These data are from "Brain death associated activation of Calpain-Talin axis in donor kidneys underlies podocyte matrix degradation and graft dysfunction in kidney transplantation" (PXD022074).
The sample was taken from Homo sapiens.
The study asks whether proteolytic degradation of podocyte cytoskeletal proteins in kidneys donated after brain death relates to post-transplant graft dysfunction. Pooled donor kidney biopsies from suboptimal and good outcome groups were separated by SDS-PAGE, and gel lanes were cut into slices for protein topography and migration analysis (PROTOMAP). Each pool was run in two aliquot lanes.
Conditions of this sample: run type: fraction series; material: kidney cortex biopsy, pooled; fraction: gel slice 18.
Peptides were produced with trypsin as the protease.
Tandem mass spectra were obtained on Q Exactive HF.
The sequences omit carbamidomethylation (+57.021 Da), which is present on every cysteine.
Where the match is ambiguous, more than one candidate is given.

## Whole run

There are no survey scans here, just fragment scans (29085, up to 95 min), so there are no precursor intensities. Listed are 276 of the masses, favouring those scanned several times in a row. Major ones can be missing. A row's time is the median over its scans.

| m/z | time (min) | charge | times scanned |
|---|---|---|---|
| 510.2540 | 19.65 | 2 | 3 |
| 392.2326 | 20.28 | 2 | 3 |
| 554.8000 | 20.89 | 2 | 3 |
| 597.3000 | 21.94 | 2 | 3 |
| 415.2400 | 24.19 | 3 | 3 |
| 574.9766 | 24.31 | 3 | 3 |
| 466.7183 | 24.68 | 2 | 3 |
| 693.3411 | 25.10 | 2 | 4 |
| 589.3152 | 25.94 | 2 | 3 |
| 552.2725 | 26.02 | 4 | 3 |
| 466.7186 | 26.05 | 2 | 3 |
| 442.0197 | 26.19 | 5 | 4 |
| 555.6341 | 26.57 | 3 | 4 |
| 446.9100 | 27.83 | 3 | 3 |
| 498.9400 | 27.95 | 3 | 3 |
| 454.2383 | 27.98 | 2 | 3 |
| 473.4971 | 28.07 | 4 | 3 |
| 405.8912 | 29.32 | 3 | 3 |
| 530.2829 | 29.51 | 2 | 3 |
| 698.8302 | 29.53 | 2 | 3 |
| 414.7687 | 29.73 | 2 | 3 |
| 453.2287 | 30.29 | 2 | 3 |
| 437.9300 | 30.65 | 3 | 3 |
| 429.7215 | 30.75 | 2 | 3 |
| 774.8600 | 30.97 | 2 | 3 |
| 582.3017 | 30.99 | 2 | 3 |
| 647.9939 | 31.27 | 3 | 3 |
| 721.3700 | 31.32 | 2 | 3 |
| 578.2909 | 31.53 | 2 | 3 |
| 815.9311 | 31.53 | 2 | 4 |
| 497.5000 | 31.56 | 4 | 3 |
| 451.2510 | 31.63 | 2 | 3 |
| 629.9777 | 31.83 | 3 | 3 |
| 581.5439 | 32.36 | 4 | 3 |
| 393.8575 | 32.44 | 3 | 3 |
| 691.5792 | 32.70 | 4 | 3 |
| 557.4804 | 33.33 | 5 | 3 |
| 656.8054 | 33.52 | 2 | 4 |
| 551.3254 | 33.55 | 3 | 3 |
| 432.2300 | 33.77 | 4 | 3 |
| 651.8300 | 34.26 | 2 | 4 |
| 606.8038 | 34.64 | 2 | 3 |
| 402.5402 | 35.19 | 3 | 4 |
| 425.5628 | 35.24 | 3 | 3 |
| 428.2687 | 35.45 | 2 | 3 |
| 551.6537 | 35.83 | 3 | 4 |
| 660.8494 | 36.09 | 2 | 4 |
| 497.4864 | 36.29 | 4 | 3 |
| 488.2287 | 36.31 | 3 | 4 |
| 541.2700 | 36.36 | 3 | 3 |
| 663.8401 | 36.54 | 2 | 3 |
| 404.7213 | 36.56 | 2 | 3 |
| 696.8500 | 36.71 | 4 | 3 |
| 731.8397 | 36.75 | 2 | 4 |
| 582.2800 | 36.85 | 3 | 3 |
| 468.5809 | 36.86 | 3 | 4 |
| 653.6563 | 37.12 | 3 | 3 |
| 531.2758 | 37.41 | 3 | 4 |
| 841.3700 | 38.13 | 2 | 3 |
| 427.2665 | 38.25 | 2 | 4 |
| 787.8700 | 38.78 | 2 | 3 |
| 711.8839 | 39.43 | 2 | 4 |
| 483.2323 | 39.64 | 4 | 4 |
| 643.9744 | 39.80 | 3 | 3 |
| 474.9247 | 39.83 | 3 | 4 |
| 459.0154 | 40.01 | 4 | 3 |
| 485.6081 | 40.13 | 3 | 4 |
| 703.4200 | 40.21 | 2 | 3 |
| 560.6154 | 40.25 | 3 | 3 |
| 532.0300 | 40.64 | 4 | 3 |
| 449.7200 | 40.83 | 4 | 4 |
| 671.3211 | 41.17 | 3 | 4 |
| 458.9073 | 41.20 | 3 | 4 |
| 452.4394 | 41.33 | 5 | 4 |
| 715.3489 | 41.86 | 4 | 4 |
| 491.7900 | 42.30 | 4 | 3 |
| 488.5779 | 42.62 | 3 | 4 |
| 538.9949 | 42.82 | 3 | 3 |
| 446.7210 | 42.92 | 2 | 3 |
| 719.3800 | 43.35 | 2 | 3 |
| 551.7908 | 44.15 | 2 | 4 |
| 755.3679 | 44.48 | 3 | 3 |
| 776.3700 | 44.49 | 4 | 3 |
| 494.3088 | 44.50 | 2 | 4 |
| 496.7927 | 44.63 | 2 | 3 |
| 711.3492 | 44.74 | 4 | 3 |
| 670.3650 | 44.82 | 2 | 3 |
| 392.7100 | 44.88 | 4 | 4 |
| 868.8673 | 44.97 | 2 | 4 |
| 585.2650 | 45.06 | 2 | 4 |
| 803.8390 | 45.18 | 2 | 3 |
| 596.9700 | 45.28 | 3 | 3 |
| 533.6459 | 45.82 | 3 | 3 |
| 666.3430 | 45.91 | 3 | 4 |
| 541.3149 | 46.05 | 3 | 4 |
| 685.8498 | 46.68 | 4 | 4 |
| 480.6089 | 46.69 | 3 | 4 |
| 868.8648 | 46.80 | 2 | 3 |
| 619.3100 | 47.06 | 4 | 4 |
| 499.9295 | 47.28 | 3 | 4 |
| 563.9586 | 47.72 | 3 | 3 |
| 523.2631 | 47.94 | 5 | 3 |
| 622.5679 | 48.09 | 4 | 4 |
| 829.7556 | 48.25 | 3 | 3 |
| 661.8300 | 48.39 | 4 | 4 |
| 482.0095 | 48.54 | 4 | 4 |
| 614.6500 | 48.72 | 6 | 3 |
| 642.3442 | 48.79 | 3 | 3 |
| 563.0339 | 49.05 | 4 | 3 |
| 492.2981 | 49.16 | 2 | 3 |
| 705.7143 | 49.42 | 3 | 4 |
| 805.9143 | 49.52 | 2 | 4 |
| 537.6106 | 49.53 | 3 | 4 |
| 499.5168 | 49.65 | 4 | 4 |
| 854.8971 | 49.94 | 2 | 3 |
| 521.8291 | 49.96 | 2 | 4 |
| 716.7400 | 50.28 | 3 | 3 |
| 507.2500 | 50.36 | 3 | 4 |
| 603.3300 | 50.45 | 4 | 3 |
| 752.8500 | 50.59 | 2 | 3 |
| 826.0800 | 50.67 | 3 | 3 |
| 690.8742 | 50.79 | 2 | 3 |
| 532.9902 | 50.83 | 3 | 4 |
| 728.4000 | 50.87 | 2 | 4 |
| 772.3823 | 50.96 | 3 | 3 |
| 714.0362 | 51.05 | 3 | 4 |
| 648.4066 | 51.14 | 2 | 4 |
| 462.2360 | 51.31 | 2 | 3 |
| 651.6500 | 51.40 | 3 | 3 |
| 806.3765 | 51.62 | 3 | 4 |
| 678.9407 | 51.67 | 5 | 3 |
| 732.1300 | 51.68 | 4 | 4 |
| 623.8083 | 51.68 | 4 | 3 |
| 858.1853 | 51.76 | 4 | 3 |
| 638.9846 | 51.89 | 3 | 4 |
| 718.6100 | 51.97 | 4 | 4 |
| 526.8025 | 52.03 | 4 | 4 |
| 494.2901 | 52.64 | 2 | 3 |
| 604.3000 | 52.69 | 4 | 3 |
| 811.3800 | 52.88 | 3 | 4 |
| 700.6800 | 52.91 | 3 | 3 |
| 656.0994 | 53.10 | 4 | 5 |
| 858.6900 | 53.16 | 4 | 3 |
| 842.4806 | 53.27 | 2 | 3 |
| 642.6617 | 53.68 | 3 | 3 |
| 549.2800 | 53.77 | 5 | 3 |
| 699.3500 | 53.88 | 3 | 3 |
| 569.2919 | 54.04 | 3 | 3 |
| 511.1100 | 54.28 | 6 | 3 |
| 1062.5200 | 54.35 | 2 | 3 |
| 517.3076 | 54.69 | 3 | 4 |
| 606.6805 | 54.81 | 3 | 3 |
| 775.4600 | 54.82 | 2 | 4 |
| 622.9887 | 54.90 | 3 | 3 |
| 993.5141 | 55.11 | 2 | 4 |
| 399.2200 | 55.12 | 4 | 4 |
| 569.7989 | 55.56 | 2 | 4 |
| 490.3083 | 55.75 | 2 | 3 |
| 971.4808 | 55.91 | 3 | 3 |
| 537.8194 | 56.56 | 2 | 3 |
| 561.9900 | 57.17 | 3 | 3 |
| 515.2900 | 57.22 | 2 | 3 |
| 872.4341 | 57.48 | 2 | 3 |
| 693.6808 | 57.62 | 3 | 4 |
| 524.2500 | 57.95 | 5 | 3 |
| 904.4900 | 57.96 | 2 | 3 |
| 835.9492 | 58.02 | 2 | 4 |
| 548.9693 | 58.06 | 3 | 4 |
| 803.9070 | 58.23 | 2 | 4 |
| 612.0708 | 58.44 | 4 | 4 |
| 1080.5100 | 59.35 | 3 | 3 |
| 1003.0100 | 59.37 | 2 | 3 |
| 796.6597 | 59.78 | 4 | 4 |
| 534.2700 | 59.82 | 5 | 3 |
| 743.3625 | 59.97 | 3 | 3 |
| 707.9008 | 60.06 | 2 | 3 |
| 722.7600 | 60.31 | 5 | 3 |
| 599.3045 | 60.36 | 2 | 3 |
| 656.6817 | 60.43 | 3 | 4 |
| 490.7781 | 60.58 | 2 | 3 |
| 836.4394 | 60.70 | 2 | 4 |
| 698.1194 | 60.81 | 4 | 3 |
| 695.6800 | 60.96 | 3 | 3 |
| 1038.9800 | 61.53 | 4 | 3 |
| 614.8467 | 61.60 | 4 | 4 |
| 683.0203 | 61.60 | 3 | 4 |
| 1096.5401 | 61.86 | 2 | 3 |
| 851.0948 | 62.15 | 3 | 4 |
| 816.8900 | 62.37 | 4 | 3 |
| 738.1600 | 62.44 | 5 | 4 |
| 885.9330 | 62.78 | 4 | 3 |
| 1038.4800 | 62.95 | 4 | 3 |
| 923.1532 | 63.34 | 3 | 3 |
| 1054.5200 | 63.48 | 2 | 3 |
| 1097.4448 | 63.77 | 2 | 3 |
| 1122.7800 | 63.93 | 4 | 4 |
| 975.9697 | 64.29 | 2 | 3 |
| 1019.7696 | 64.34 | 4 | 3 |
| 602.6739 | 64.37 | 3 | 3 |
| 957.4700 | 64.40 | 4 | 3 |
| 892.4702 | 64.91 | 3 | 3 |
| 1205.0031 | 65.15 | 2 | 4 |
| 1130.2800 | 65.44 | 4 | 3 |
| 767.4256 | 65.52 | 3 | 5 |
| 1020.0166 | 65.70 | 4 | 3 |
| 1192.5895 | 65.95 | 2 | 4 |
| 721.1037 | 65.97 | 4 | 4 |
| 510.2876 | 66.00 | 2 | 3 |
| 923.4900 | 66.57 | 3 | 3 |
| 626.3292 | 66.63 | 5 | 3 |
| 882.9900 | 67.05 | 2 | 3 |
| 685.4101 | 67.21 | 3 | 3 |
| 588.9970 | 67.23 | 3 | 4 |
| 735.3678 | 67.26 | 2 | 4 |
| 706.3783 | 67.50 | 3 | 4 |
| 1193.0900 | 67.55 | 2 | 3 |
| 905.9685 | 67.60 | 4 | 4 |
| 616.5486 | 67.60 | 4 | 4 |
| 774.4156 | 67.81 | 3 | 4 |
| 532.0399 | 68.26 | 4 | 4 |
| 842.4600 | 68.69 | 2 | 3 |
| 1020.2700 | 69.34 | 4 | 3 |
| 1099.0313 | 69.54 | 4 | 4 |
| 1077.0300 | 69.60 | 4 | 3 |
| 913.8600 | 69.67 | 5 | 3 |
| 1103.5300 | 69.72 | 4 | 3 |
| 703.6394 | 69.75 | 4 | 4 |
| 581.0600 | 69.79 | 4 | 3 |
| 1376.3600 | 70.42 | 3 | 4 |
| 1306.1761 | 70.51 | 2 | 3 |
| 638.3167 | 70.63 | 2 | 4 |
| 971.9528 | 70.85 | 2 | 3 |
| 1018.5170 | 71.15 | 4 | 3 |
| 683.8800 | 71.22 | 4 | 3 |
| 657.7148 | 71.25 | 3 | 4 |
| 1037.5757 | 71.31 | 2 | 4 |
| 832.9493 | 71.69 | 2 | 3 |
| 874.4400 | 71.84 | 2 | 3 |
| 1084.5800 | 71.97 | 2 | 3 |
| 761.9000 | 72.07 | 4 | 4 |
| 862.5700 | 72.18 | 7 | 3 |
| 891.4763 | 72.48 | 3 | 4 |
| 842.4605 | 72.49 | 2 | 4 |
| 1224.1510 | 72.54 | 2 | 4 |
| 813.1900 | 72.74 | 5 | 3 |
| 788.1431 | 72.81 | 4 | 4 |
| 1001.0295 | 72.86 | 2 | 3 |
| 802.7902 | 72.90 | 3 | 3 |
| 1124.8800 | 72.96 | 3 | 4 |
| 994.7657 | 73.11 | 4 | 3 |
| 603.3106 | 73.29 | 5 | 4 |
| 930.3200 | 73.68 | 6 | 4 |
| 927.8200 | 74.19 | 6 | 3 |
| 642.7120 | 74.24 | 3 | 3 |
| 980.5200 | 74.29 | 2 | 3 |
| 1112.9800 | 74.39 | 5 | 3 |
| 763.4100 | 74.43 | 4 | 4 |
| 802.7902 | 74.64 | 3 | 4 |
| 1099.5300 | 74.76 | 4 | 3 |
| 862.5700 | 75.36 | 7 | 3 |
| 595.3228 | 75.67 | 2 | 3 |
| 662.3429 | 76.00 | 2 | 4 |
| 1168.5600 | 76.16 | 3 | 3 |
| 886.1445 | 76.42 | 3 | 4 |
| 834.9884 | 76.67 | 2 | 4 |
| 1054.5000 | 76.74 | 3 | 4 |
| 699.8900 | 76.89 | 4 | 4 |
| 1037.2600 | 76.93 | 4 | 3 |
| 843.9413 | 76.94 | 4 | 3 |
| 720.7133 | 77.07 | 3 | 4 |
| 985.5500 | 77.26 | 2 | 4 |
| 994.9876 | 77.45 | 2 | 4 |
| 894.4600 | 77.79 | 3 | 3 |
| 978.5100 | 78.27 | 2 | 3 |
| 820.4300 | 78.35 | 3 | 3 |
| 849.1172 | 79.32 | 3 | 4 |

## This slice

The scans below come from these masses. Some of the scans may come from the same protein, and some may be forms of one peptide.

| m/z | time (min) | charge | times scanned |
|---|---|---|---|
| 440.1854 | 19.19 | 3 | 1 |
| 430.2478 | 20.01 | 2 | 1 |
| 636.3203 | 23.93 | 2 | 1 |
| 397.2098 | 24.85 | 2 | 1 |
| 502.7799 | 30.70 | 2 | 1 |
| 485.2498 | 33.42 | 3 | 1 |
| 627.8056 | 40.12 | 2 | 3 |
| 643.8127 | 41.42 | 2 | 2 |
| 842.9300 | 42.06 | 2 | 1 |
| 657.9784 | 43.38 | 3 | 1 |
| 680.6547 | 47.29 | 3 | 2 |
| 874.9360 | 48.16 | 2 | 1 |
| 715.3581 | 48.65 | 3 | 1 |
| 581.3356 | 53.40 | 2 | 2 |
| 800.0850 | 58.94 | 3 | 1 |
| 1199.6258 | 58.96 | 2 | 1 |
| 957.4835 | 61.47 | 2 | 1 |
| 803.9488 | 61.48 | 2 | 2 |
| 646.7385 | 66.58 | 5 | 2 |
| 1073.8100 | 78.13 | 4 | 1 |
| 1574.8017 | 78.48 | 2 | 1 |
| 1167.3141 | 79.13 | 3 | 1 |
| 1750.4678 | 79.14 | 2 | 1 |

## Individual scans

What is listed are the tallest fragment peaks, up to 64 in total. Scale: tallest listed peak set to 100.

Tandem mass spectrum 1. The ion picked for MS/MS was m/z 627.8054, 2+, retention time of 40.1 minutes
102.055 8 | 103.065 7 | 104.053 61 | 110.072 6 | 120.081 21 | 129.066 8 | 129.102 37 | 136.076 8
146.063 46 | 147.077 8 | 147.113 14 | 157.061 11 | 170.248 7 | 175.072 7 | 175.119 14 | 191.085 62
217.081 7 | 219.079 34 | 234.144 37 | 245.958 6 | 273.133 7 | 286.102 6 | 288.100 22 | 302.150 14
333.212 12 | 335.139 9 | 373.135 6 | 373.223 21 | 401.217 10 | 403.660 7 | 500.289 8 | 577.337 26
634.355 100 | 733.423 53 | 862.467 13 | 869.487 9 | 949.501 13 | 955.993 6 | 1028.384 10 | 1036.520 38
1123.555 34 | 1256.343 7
Assignment: MSSSEVGPFVSK, 99%
Source protein: Methylglutaconyl-CoA hydratase, mitochondrial (AUH, Q13825)
Fragment assignments:
| m/z | ion |
|---|---|
| 102.055 | imm. E |
| 104.053 | imm. M |
| 120.081 | imm. F |
| 129.102 | y1-H2O |
| 147.077 | int SS-CO |
| 147.113 | y1 |
| 157.061 | int SS-H2O |
| 175.072 | int SS |
| 191.085 | a2 |
| 217.081 | int SE |
| 219.079 | b2 |
| 234.144 | y2 |
| 288.100 | b3-H2O |
| 302.150 | int GPF |
| 333.212 | y3 |
| 401.217 | int VGPF |
| 577.337 | y5 |
| 634.355 | y6 |
| 733.423 | y7 |
| 862.467 | y8 |
| 949.501 | y9 |
| 1036.520 | y10 |
| 1123.555 | y11 |

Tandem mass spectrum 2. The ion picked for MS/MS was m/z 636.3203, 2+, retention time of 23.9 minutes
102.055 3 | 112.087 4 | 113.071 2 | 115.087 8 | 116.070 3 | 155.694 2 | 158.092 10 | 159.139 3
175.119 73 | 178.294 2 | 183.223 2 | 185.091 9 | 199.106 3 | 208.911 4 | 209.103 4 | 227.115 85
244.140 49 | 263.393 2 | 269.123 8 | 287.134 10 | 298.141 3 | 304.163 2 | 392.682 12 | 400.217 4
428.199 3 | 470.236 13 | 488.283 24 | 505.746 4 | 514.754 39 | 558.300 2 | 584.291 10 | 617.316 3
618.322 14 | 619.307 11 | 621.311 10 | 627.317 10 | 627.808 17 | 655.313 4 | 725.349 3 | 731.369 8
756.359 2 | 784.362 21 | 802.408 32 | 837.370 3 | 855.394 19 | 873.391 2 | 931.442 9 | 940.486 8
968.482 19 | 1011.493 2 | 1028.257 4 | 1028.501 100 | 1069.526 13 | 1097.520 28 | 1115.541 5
Assignment: RSSGSGWHLER, 65%
Source protein: Lipoxygenase homology domain-containing protein 1 (LOXHD1, Q8IVV2), if the peptide is right
Fragment assignments:
| m/z | ion |
|---|---|
| 102.055 | imm. E |
| 112.087 | imm. R-NH3 |
| 158.092 | y1-NH3 |
| 175.119 | y1 |
| 227.115 | b2-NH3 |
| 244.140 | b2 |
| 287.134 | y2-NH3 |
| 304.163 | y2 |
| 400.217 | y3-NH3 |
| 428.199 | b8++ |
| 505.746 | y9-H2O++ |
| 514.754 | y9++ |
| 627.317 | p-H2O++ |
| 627.808 | p-NH3++ |
| 837.370 | b8-H2O |
| 855.394 | b8 |
| 940.486 | a9 |
| 968.482 | b9 |
| 1028.501 | y9 |
| 1069.526 | a10 |
| 1097.520 | b10 |
| 1115.541 | y10 |

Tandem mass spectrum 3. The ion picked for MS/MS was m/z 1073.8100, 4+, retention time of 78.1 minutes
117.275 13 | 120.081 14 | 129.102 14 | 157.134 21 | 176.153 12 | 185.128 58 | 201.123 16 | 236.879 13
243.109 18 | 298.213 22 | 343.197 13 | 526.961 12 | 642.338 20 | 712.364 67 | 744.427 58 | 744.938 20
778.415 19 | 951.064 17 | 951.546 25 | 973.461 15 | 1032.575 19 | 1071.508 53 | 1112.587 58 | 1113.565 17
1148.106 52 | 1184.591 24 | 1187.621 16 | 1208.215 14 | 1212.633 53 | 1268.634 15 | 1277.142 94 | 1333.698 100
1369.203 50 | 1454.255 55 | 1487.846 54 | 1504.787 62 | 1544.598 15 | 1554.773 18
Assignment: LAINQGMEVDLVTGLAIEEACYAQTIPTKDRLEGLLAFK selected as M+1, 85%
Source protein: Methylglutaconyl-CoA hydratase, mitochondrial (AUH, Q13825)
Fragment assignments:
| m/z | ion |
|---|---|
| 120.081 | imm. F |
| 129.102 | y1-H2O |
| 157.134 | a2 |
| 185.128 | b2 |
| 201.123 | int VT |
| 243.109 | int NQ |
| 298.213 | b3 |
| 343.197 | int QTI |
| 744.427 | y13++ |
| 1032.575 | y18++ |
| 1071.508 | b10 |
| 1112.587 | y19++ |
| 1148.106 | y20++ |
| 1184.591 | b11 |
| 1212.633 | y21++ |
| 1268.634 | y22-NH3++ |
| 1277.142 | y22++ |
| 1333.698 | y23++ |
| 1369.203 | y24++ |
| 1454.255 | y26++ |
| 1487.846 | y13 |
| 1504.787 | y27++ |

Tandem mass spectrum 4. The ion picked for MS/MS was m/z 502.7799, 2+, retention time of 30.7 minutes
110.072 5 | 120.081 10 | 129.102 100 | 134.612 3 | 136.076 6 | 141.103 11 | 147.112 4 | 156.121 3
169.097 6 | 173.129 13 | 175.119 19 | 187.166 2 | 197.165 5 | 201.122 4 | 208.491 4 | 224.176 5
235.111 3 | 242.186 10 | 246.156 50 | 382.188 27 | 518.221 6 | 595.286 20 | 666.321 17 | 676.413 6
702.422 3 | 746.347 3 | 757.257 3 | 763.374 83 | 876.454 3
Assignment: KLPASFDAR, 99%
Source protein: Cathepsin B (CTSB, P07858)
Fragment assignments:
| m/z | ion |
|---|---|
| 120.081 | imm. F |
| 141.103 | int PA-CO |
| 169.097 | int PA |
| 175.119 | y1 |
| 224.176 | b2-H2O |
| 242.186 | b2 |
| 246.156 | y2 |
| 382.188 | y7++ |
| 518.221 | int PASFD |
| 595.286 | y5 |
| 666.321 | y6 |
| 746.347 | y7-NH3 |
| 763.374 | y7 |
| 876.454 | y8 |

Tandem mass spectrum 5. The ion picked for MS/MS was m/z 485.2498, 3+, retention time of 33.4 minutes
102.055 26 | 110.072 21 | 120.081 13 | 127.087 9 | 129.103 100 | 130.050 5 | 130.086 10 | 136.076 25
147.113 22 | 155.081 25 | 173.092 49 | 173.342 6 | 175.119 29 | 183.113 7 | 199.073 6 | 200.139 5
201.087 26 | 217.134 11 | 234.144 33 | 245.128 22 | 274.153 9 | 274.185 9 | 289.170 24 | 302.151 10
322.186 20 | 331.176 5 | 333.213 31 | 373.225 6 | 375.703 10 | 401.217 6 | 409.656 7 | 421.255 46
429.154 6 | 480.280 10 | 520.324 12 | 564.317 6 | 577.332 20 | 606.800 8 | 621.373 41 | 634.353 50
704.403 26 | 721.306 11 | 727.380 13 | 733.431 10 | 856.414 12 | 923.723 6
Compared with scan 1, this peptide measures about 199.13 Da heavier. Shared peaks include scan 1's y1, y2, y3, y5 and y6.
Assignment: AKMSSSEVGPFVSK, 99%
Source protein: Methylglutaconyl-CoA hydratase, mitochondrial (AUH, Q13825)
Fragment assignments:
| m/z | ion |
|---|---|
| 102.055 | imm. E |
| 120.081 | imm. F |
| 129.103 | y1-H2O |
| 130.086 | y1-NH3 |
| 147.113 | y1 |
| 183.113 | b2-NH3 |
| 200.139 | b2 |
| 234.144 | y2 |
| 289.170 | y5++ |
| 302.151 | int GPF |
| 331.176 | b3 |
| 333.213 | y3 |
| 401.217 | int VGPF |
| 480.280 | y4 |
| 577.332 | y5 |
| 634.353 | y6 |

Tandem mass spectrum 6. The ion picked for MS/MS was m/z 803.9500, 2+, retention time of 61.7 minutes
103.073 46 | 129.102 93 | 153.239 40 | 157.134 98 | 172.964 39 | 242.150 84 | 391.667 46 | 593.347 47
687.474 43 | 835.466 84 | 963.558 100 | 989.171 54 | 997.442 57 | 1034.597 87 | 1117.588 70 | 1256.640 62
Assignment: AIGMSLAKELIFSAR, 90%
Source protein: Methylglutaconyl-CoA hydratase, mitochondrial (AUH, Q13825)
Fragment assignments:
| m/z | ion |
|---|---|
| 157.134 | a2 |
| 242.150 | b3 |
| 835.466 | y7 |
| 963.558 | y8 |
| 1034.597 | y9 |

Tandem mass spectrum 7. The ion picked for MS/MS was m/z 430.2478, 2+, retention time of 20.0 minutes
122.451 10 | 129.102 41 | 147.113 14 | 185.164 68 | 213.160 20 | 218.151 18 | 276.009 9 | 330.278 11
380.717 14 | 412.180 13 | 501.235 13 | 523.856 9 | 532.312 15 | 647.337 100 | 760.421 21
Assignment: VLDGKEAK, 99%
Source protein: Methylglutaconyl-CoA hydratase, mitochondrial (AUH, Q13825)
Fragment assignments:
| m/z | ion |
|---|---|
| 129.102 | y1-H2O |
| 147.113 | y1 |
| 185.164 | a2 |
| 213.160 | b2 |
| 218.151 | y2 |
| 380.717 | y7++ |
| 532.312 | y5 |
| 647.337 | y6 |
| 760.421 | y7 |

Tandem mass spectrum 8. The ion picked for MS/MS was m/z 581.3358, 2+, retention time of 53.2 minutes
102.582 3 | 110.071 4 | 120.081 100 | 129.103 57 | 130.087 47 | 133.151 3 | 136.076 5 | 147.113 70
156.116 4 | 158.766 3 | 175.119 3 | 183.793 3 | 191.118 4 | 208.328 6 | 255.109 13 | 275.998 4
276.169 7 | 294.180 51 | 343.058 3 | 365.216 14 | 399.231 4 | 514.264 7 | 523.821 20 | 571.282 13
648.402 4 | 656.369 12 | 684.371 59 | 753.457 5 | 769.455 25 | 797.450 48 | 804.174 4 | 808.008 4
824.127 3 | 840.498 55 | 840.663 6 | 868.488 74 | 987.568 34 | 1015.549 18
Assignment: DRLEGLLAFK, 99%
Source protein: Methylglutaconyl-CoA hydratase, mitochondrial (AUH, Q13825)
Fragment assignments:
| m/z | ion |
|---|---|
| 120.081 | imm. F |
| 129.103 | y1-H2O |
| 130.087 | y1-NH3 |
| 147.113 | y1 |
| 255.109 | b2-NH3 |
| 276.169 | y2-H2O |
| 294.180 | y2 |
| 365.216 | y3 |
| 399.231 | b7++ |
| 514.264 | b4 |
| 523.821 | y9++ |
| 571.282 | b5 |
| 648.402 | y6 |
| 656.369 | a6 |
| 684.371 | b6 |
| 769.455 | a7 |
| 797.450 | b7 |
| 840.498 | a8 |
| 868.488 | b8 |
| 1015.549 | b9 |

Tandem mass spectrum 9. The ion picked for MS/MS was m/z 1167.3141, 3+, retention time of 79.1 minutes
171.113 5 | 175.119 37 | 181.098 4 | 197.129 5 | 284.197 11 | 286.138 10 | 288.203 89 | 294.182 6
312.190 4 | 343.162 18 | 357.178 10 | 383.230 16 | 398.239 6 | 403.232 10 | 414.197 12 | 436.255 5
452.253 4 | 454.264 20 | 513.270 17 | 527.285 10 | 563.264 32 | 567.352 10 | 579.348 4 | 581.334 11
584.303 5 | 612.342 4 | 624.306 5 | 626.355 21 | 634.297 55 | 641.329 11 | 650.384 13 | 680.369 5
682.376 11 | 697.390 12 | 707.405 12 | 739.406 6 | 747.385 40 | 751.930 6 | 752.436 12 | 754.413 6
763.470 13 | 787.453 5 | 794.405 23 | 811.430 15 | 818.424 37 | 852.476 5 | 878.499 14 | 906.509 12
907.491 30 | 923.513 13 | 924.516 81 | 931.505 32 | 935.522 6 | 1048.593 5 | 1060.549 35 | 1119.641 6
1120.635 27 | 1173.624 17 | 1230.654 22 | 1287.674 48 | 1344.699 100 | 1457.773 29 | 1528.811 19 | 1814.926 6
Assignment: AVINDIANLPVPTIAAIDGLALGGGLELALACDIR, 99%
Source protein: Methylglutaconyl-CoA hydratase, mitochondrial (AUH, Q13825)
Fragment assignments:
| m/z | ion |
|---|---|
| 171.113 | b2 |
| 175.119 | y1 |
| 197.129 | int PV |
| 284.197 | b3 |
| 286.138 | int IDG |
| 288.203 | y2 |
| 294.182 | int PVP |
| 312.190 | int PTI |
| 343.162 | int IND |
| 357.178 | int AIDG |
| 383.230 | int PTIA |
| 398.239 | b4 |
| 403.232 | y3 |
| 414.197 | int NDIA |
| 454.264 | int PTIAA |
| 513.270 | b5 |
| 563.264 | y4 |
| 567.352 | int PTIAAI |
| 579.348 | int PVPTIA |
| 626.355 | b6 |
| 634.297 | y5 |
| 680.369 | b7-NH3 |
| 697.390 | b7 |
| 747.385 | y6 |
| 794.405 | b8-NH3 |
| 811.430 | b8 |
| 818.424 | y7 |
| 906.509 | b9-H2O |
| 907.491 | y18++ |
| 924.516 | b9 |
| 931.505 | y8 |
| 1060.549 | y9 |
| 1120.635 | b11 |
| 1173.624 | y10 |
| 1230.654 | y11 |
| 1287.674 | y12 |
| 1344.699 | y13 |
| 1457.773 | y14 |
| 1528.811 | y15 |

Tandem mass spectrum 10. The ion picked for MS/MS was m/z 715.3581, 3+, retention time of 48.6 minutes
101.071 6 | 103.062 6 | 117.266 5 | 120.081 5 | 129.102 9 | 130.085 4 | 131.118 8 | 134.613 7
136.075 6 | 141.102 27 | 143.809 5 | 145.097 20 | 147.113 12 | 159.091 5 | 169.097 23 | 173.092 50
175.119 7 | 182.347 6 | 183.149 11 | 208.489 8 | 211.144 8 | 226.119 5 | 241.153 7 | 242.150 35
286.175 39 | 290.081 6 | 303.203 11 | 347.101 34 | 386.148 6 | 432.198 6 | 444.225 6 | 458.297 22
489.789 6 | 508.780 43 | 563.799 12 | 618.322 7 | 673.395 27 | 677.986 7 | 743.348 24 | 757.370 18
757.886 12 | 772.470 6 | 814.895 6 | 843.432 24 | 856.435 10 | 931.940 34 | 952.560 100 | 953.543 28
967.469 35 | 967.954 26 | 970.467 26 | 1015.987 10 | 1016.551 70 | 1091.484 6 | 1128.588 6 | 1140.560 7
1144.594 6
Assignment: LPASFDAREQWPQCPTIK, 99%
Source protein: Cathepsin B (CTSB, P07858)
Fragment assignments:
| m/z | ion |
|---|---|
| 101.071 | imm. Q |
| 120.081 | imm. F |
| 129.102 | y1-H2O |
| 130.085 | y1-NH3 |
| 147.113 | y1 |
| 159.091 | imm. W |
| 183.149 | a2 |
| 211.144 | b2 |
| 386.148 | int PQC |
| 458.297 | y4 |
| 618.322 | y5 |
| 757.370 | y12++ |
| 814.895 | y13++ |
| 843.432 | y7 |
| 931.940 | y15++ |
| 967.469 | y16++ |
| 970.467 | b9-NH3 |
| 1015.987 | y17++ |
| 1140.560 | y9-NH3 |

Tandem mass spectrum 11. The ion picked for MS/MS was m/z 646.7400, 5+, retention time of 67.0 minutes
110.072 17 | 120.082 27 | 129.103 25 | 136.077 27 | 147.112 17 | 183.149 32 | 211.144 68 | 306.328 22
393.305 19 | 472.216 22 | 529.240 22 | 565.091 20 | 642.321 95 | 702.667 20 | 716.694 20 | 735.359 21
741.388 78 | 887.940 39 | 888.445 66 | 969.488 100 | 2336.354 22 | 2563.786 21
Assignment: RAEDGIVLDLPLYPAHPQDFHEVEDLIK, 90%
Source protein: Phenazine biosynthesis-like domain-containing protein (PBLD, P30039)
Fragment assignments:
| m/z | ion |
|---|---|
| 110.072 | imm. H |
| 120.082 | imm. F |
| 129.103 | y1-H2O |
| 136.077 | imm. Y |
| 147.112 | y1 |
| 183.149 | int LP-CO |
| 211.144 | int LP |
| 472.216 | b4 |
| 529.240 | b5 |
| 642.321 | b6 |
| 716.694 | y18+++ |
| 735.359 | y12++ |
| 741.388 | b7 |
| 887.940 | y15++ |
| 888.445 | y15++ isotope |
| 969.488 | b9 |

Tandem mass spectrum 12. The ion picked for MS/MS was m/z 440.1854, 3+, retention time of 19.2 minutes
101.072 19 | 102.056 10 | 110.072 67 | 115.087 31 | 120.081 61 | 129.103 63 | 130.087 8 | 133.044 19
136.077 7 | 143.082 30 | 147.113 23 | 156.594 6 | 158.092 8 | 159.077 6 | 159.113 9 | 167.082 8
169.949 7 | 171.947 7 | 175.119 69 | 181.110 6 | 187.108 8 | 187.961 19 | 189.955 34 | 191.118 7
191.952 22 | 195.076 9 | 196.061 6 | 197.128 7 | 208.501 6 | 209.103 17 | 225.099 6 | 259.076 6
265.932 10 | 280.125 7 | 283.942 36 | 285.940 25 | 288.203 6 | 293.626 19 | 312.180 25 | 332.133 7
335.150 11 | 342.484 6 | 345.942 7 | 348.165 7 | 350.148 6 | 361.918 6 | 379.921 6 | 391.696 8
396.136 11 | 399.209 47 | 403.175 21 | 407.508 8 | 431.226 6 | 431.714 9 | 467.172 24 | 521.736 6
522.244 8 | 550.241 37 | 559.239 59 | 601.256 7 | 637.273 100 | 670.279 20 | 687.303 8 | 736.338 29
Assignment: EM(+15.99)HAFQCSHR, 99%
Source protein: Phenazine biosynthesis-like domain-containing protein (PBLD, P30039)
Fragment assignments:
| m/z | ion |
|---|---|
| 101.072 | imm. Q |
| 102.056 | a1 |
| 110.072 | imm. H |
| 120.081 | imm. F |
| 133.044 | imm. C(cam) |
| 156.594 | y2++ |
| 158.092 | y1-NH3 |
| 175.119 | y1 |
| 259.076 | b2-H2O |
| 280.125 | y4++ |
| 312.180 | y2 |
| 335.150 | y5-H2O++ |
| 350.148 | b3-CH4SO |
| 396.136 | b3-H2O |
| 399.209 | y3 |
| 467.172 | b4-H2O |
| 521.736 | y8++ |
| 559.239 | y4 |
| 670.279 | y5-NH3 |
| 687.303 | y5 |

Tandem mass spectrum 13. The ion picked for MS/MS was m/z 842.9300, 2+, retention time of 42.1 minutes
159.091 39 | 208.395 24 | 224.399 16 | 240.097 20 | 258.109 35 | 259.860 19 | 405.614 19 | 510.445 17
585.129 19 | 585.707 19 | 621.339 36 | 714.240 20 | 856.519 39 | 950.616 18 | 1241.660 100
Assignment: EQWPQCPTIKEIR, 90%
Source protein: Cathepsin B (CTSB, P07858)
Fragment assignments:
| m/z | ion |
|---|---|
| 159.091 | imm. W |
| 240.097 | b2-H2O |
| 258.109 | b2 |
| 621.339 | y10++ |
| 856.519 | y7 |
| 1241.660 | y10 |

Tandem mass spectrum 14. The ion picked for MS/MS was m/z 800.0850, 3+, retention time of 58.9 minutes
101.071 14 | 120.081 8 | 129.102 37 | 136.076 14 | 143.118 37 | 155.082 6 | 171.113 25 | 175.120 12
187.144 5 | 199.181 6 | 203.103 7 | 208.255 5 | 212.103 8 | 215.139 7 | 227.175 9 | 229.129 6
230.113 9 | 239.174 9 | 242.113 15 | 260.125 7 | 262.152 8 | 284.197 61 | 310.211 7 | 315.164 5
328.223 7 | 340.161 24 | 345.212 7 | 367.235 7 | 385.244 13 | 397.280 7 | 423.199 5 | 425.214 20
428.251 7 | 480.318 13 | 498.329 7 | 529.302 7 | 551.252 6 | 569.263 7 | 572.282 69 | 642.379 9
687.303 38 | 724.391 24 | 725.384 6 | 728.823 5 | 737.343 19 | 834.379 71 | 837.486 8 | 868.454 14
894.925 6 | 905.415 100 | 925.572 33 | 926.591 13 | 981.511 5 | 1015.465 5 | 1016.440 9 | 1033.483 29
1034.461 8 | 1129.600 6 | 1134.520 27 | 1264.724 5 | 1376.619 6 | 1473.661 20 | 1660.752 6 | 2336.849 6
Assignment: GLILTLKGEPGGQTQAFDFYSR, 99%
Source protein: Phenazine biosynthesis-like domain-containing protein (PBLD, P30039)
Fragment assignments:
| m/z | ion |
|---|---|
| 101.071 | imm. Q |
| 120.081 | imm. F |
| 136.076 | imm. Y |
| 143.118 | a2 |
| 155.082 | int PG |
| 171.113 | b2 |
| 175.120 | y1 |
| 187.144 | int LT-CO |
| 199.181 | int LI-CO |
| 212.103 | int PGG |
| 215.139 | int LT |
| 227.175 | int LI |
| 230.113 | int QT |
| 262.152 | y2 |
| 284.197 | b3 |
| 310.211 | int ILT-H2O |
| 315.164 | int KGE |
| 328.223 | int ILT |
| 340.161 | int PGGQ |
| 397.280 | b4 |
| 425.214 | y3 |
| 428.251 | int LKGE |
| 480.318 | b5-H2O |
| 498.329 | b5 |
| 572.282 | y4 |
| 687.303 | y5 |
| 728.823 | y13-NH3++ |
| 737.343 | y13++ |
| 834.379 | y6 |
| 905.415 | y7 |
| 925.572 | b9 |
| 1015.465 | y8-H2O |
| 1016.440 | y8-NH3 |
| 1033.483 | y8 |
| 1134.520 | y9 |
| 1264.724 | b13 |
| 1376.619 | y12 |

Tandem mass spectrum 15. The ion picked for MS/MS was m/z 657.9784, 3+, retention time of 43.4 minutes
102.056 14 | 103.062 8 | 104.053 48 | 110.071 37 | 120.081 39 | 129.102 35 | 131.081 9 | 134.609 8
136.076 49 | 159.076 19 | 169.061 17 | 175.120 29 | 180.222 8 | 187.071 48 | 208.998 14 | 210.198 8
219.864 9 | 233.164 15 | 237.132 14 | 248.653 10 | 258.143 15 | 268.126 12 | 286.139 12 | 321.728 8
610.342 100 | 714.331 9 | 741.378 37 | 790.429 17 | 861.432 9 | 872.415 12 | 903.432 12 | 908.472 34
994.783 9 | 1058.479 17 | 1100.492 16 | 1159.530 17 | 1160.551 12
Assignment: (+42.01)-SGVYQHVTGEMMGGHAIR, 85%
Source protein: Cathepsin B (CTSB, P07858)
Fragment assignments:
| m/z | ion |
|---|---|
| 102.056 | a1 |
| 104.053 | imm. M |
| 110.071 | imm. H |
| 136.076 | imm. Y |
| 159.076 | a2 |
| 169.061 | b2-H2O |
| 175.120 | y1 |
| 187.071 | b2 |
| 237.132 | int HV |
| 248.653 | y4++ |
| 258.143 | a3 |
| 268.126 | b3-H2O |
| 286.139 | b3 |
| 610.342 | y6 |
| 714.331 | b6 |
| 741.378 | y7 |
| 872.415 | y8 |
| 1058.479 | y10 |
| 1100.492 | b10 |
| 1159.530 | y11 |

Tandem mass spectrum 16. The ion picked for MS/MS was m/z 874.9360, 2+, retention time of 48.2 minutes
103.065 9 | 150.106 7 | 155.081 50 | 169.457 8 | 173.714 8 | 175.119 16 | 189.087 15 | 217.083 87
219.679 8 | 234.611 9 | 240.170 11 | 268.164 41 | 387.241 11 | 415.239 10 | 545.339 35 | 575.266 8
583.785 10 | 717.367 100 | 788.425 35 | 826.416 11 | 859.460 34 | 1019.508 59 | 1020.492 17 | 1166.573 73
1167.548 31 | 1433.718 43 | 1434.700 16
Assignment: SEVPGIFCAGADLKER, 99%
Source protein: Methylglutaconyl-CoA hydratase, mitochondrial (AUH, Q13825)
Fragment assignments:
| m/z | ion |
|---|---|
| 155.081 | int PG |
| 175.119 | y1 |
| 189.087 | a2 |
| 217.083 | b2 |
| 268.164 | int PGI |
| 545.339 | y4 |
| 575.266 | y10-NH3++ |
| 583.785 | y10++ |
| 717.367 | y13++ |
| 788.425 | y7 |
| 859.460 | y8 |
| 1019.508 | y9 |
| 1166.573 | y10 |
| 1433.718 | y13 |

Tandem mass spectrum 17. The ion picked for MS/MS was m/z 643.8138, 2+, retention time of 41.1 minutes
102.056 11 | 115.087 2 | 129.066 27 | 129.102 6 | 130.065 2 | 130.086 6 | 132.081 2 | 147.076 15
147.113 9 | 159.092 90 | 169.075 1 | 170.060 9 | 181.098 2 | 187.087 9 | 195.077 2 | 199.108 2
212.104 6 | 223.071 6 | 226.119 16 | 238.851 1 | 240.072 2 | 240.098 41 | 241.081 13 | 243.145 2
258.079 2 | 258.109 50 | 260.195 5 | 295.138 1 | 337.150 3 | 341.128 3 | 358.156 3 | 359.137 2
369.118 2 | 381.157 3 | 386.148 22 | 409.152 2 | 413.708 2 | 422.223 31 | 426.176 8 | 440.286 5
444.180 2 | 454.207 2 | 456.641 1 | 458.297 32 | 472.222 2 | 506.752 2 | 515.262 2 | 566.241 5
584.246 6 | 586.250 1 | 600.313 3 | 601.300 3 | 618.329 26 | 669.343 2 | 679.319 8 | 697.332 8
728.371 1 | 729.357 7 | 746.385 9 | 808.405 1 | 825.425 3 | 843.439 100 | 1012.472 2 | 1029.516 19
Relative to scan 13, the neutral mass is about 398.23 Da lighter. Recurring here: that scan's b2. Shifted by that mass, divided by the ion's charge: scan 13's y7 to 458.297 (y4 here), y10 to 843.439 (y7 here), y10++ to 422.223 (y7++ here).
Assignment: EQWPQCPTIK, 99%
Source protein: Cathepsin B (CTSB, P07858)
Fragment assignments:
| m/z | ion |
|---|---|
| 102.056 | a1 |
| 129.102 | y1-H2O |
| 130.086 | y1-NH3 |
| 147.113 | y1 |
| 159.092 | imm. W |
| 181.098 | int PT-H2O |
| 199.108 | int PT |
| 226.119 | int PQ |
| 240.098 | b2-H2O |
| 241.081 | b2-NH3 |
| 258.109 | b2 |
| 260.195 | y2 |
| 341.128 | int CPT-H2O |
| 359.137 | int CPT |
| 386.148 | int PQC |
| 413.708 | y7-NH3++ |
| 422.223 | y7++ |
| 426.176 | b3-H2O |
| 440.286 | y4-H2O |
| 458.297 | y4 |
| 472.222 | int CPTI |
| 506.752 | y8-NH3++ |
| 515.262 | y8++ |
| 584.246 | int PQCPT |
| 600.313 | y5-H2O |
| 601.300 | y5-NH3 |
| 618.329 | y5 |
| 697.332 | int PQCPTI |
| 728.371 | y6-H2O |
| 729.357 | y6-NH3 |
| 746.385 | y6 |
| 825.425 | y7-H2O |
| 843.439 | y7 |
| 1029.516 | y8 |

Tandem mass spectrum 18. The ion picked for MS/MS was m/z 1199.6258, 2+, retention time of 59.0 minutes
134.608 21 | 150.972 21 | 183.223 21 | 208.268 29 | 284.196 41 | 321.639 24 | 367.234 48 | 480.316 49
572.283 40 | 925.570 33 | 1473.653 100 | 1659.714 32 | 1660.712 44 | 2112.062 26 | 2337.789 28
Same neutral mass as scan 14, in a different charge state and at about the same time. The peaks in common include scan 14's b3, b9 and y4.
Assignment: GLILTLKGEPGGQTQAFDFYSR, 60%
Source protein: Phenazine biosynthesis-like domain-containing protein (PBLD, P30039), if the peptide is right
Fragment assignments:
| m/z | ion |
|---|---|
| 284.196 | b3 |
| 480.316 | b5-H2O |
| 572.283 | y4 |
| 925.570 | b9 |
| 1473.653 | y13 |
| 1659.714 | y15 |
| 1660.712 | y15 isotope |

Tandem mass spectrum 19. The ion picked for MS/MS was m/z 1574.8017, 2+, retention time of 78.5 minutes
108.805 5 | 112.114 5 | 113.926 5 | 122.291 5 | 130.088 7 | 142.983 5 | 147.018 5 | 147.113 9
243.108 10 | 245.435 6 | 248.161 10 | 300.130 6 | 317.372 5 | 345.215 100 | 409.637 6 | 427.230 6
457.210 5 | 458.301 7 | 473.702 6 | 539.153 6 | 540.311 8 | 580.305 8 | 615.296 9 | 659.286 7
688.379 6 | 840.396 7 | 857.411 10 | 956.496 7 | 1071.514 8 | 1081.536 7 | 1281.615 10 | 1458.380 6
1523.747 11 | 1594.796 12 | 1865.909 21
Assignment: LAINQGMEVDLVTGLAIEEACYAQTIPTK, 90%
Source protein: Methylglutaconyl-CoA hydratase, mitochondrial (AUH, Q13825)
Fragment assignments:
| m/z | ion |
|---|---|
| 130.088 | y1-NH3 |
| 147.113 | y1 |
| 243.108 | int NQ |
| 248.161 | y2 |
| 300.130 | int NQG |
| 345.215 | y3 |
| 427.230 | int AINQ |
| 458.301 | y4 |
| 540.311 | b5 |
| 580.305 | b6-NH3 |
| 840.396 | b8-NH3 |
| 857.411 | b8 |
| 956.496 | b9 |
| 1071.514 | b10 |
| 1081.536 | y9 |
| 1281.615 | y11 |
| 1523.747 | y13 |
| 1594.796 | y14 |
| 1865.909 | y17 |

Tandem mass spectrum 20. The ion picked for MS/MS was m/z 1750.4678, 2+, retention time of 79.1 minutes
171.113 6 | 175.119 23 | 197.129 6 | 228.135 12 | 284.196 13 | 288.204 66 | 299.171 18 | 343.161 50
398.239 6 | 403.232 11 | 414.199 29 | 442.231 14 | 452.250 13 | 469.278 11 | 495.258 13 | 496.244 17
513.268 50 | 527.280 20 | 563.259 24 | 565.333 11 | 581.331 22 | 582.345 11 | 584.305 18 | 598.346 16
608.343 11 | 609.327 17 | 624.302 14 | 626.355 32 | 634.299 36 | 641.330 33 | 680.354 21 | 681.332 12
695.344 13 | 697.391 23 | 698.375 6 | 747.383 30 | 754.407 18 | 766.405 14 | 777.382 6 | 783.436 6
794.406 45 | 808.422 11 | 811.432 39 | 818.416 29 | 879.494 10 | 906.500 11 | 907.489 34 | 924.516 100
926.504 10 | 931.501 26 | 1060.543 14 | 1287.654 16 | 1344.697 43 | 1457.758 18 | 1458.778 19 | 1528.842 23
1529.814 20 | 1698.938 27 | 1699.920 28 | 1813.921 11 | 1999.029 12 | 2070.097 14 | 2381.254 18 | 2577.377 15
The same neutral mass as scan 9, at another charge and at about the same time. Shared peaks include that scan's y7, y8, y9, y12, y13, y14, y15 and y18++.
Assignment: AVINDIANLPVPTIAAIDGLALGGGLELALACDIR, 99%
Source protein: Methylglutaconyl-CoA hydratase, mitochondrial (AUH, Q13825)
Fragment assignments:
| m/z | ion |
|---|---|
| 171.113 | b2 |
| 175.119 | y1 |
| 197.129 | int PV |
| 228.135 | int IN |
| 284.196 | b3 |
| 288.204 | y2 |
| 299.171 | int IAN |
| 343.161 | int IND |
| 398.239 | b4 |
| 403.232 | y3 |
| 414.199 | int NDIA |
| 442.231 | int VIND |
| 495.258 | b5-H2O |
| 496.244 | b5-NH3 |
| 513.268 | b5 |
| 563.259 | y4 |
| 608.343 | b6-H2O |
| 609.327 | b6-NH3 |
| 626.355 | b6 |
| 634.299 | y5 |
| 680.354 | b7-NH3 |
| 697.391 | b7 |
| 747.383 | y6 |
| 783.436 | a8 |
| 794.406 | b8-NH3 |
| 811.432 | b8 |
| 818.416 | y7 |
| 906.500 | b9-H2O |
| 907.489 | y18++ |
| 924.516 | b9 |
| 931.501 | y8 |
| 1060.543 | y9 |
| 1287.654 | y12 |
| 1344.697 | y13 |
| 1457.758 | y14 |
| 1528.842 | y15 |
| 1698.938 | y17 |
| 1813.921 | y18 |

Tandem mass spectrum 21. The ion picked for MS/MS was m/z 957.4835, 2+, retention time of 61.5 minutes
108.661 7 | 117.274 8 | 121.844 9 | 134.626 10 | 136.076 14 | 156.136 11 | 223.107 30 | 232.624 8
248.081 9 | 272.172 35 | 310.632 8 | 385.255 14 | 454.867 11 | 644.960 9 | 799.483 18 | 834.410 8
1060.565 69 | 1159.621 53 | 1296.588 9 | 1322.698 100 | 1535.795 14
Assignment: SYQNVYVCTGPLFLPR, 90%
Source protein: Endonuclease G, mitochondrial (ENDOG, Q14249)
Fragment assignments:
| m/z | ion |
|---|---|
| 136.076 | imm. Y |
| 223.107 | a2 |
| 272.172 | y2 |
| 385.255 | y3 |
| 799.483 | y7 |
| 1060.565 | y9 |
| 1159.621 | y10 |
| 1322.698 | y11 |
| 1535.795 | y13 |

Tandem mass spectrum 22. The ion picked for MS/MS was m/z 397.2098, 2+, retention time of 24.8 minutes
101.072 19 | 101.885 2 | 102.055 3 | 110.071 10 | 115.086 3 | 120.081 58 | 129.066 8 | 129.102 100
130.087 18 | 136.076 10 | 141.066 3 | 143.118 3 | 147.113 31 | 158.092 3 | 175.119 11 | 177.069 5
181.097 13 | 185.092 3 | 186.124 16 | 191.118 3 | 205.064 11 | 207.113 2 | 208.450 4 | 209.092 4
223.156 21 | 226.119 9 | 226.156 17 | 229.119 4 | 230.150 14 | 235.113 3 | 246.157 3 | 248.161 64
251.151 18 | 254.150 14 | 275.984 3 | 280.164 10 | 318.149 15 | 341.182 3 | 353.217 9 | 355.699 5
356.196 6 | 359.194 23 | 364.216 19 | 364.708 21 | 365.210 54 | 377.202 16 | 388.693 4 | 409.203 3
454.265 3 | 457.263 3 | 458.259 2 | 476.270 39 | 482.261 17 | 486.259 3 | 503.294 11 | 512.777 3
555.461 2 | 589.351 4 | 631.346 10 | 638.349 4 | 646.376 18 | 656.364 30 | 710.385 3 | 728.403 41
Assignment: M(+15.99)GLVETK, 99%
Source protein: Methylglutaconyl-CoA hydratase, mitochondrial (AUH, Q13825)
Fragment assignments:
| m/z | ion |
|---|---|
| 102.055 | imm. E |
| 129.102 | y1-H2O |
| 130.087 | y1-NH3 |
| 141.066 | b2-CH4SO |
| 147.113 | y1 |
| 177.069 | a2 |
| 205.064 | b2 |
| 230.150 | y2-H2O |
| 248.161 | y2 |
| 254.150 | b3-CH4SO |
| 318.149 | b3 |
| 353.217 | b4-CH4SO |
| 359.194 | y3-H2O |
| 365.210 | p-CH4SO++ |
| 377.202 | y3 |
| 388.693 | p-NH3++ |
| 458.259 | y4-H2O |
| 476.270 | y4 |
| 482.261 | b5-CH4SO |
| 589.351 | y5 |
| 646.376 | y6 |

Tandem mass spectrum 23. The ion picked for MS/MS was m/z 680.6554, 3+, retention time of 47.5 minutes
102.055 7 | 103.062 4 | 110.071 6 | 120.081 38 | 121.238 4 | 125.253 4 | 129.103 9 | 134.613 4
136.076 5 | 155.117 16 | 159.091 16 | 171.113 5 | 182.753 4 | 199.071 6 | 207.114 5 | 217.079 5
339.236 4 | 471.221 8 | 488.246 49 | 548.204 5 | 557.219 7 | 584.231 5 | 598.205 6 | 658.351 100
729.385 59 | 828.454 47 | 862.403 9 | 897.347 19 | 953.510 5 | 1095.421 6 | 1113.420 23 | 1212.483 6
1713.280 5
Assignment: GQDHCGIESEVVAGIPRTD, 90%
Source protein: Cathepsin B (CTSB, P07858)
Fragment assignments:
| m/z | ion |
|---|---|
| 102.055 | imm. E |
| 110.071 | imm. H |
| 171.113 | int GI |
| 217.079 | y2-H2O |
| 471.221 | y4-NH3 |
| 488.246 | y4 |
| 548.204 | b10-H2O++ |
| 557.219 | b10++ |
| 598.205 | b5 |
| 658.351 | y6 |
| 729.385 | y7 |
| 828.454 | y8 |
| 897.347 | b8 |
| 1095.421 | b10-H2O |
| 1113.420 | b10 |
| 1212.483 | b11 |

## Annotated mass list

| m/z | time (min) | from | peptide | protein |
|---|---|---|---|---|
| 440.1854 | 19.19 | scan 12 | EM(+15.99)HAFQCSHR | PBLD |
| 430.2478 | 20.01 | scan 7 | VLDGKEAK | AUH |
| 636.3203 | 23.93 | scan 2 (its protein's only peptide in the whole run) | RSSGSGWHLER (uncertain) | LOXHD1, if the peptide is right (rests on one peptide) |
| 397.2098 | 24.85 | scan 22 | M(+15.99)GLVETK | AUH |
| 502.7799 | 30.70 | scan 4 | KLPASFDAR | CTSB |
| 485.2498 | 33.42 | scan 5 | AKMSSSEVGPFVSK | AUH |
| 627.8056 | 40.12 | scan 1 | MSSSEVGPFVSK | AUH |
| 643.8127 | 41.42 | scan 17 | EQWPQCPTIK | CTSB |
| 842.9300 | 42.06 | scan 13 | EQWPQCPTIKEIR | CTSB |
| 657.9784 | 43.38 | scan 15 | (+42.01)-SGVYQHVTGEMMGGHAIR | CTSB |
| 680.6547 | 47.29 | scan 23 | GQDHCGIESEVVAGIPRTD | CTSB |
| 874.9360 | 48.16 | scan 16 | SEVPGIFCAGADLKER | AUH |
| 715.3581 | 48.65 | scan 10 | LPASFDAREQWPQCPTIK | CTSB |
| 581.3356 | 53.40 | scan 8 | DRLEGLLAFK | AUH |
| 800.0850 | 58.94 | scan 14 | GLILTLKGEPGGQTQAFDFYSR | PBLD |
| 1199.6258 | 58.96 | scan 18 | GLILTLKGEPGGQTQAFDFYSR (uncertain) | PBLD, if the peptide is right |
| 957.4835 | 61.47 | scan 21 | SYQNVYVCTGPLFLPR | ENDOG |
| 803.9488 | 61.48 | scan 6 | AIGMSLAKELIFSAR | AUH |
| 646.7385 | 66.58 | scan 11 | RAEDGIVLDLPLYPAHPQDFHEVEDLIK | PBLD |
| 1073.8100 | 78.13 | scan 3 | LAINQGMEVDLVTGLAIEEACYAQTIPTKDRLEGLLAFK selected as M+1 | AUH |
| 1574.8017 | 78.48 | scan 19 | LAINQGMEVDLVTGLAIEEACYAQTIPTK | AUH |
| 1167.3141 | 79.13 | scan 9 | AVINDIANLPVPTIAAIDGLALGGGLELALACDIR | AUH |
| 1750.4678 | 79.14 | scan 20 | AVINDIANLPVPTIAAIDGLALGGGLELALACDIR | AUH |

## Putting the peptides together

- Scans 1, 3, 5, 6, 7, 8, 9, 16, 19, 20 and 22: 10 peptides of Methylglutaconyl-CoA hydratase, mitochondrial (AUH, Q13825). These scans cover residues 131-160, 163-197, 205-211, 227-249 and 291-329 of its 339 residues.
- Scans 4, 10, 13, 15, 17 and 23: 6 peptides of Cathepsin B (CTSB, P07858). These scans cover residues 79-100, 264-281 and 315-333 of its 339 residues.
- Scans 11, 12 and 14: 3 peptides of Phenazine biosynthesis-like domain-containing protein (PBLD, P30039). These scans cover residues 114-141, 195-216 and 249-258 of its 288 residues. Scan 18 may belong here too.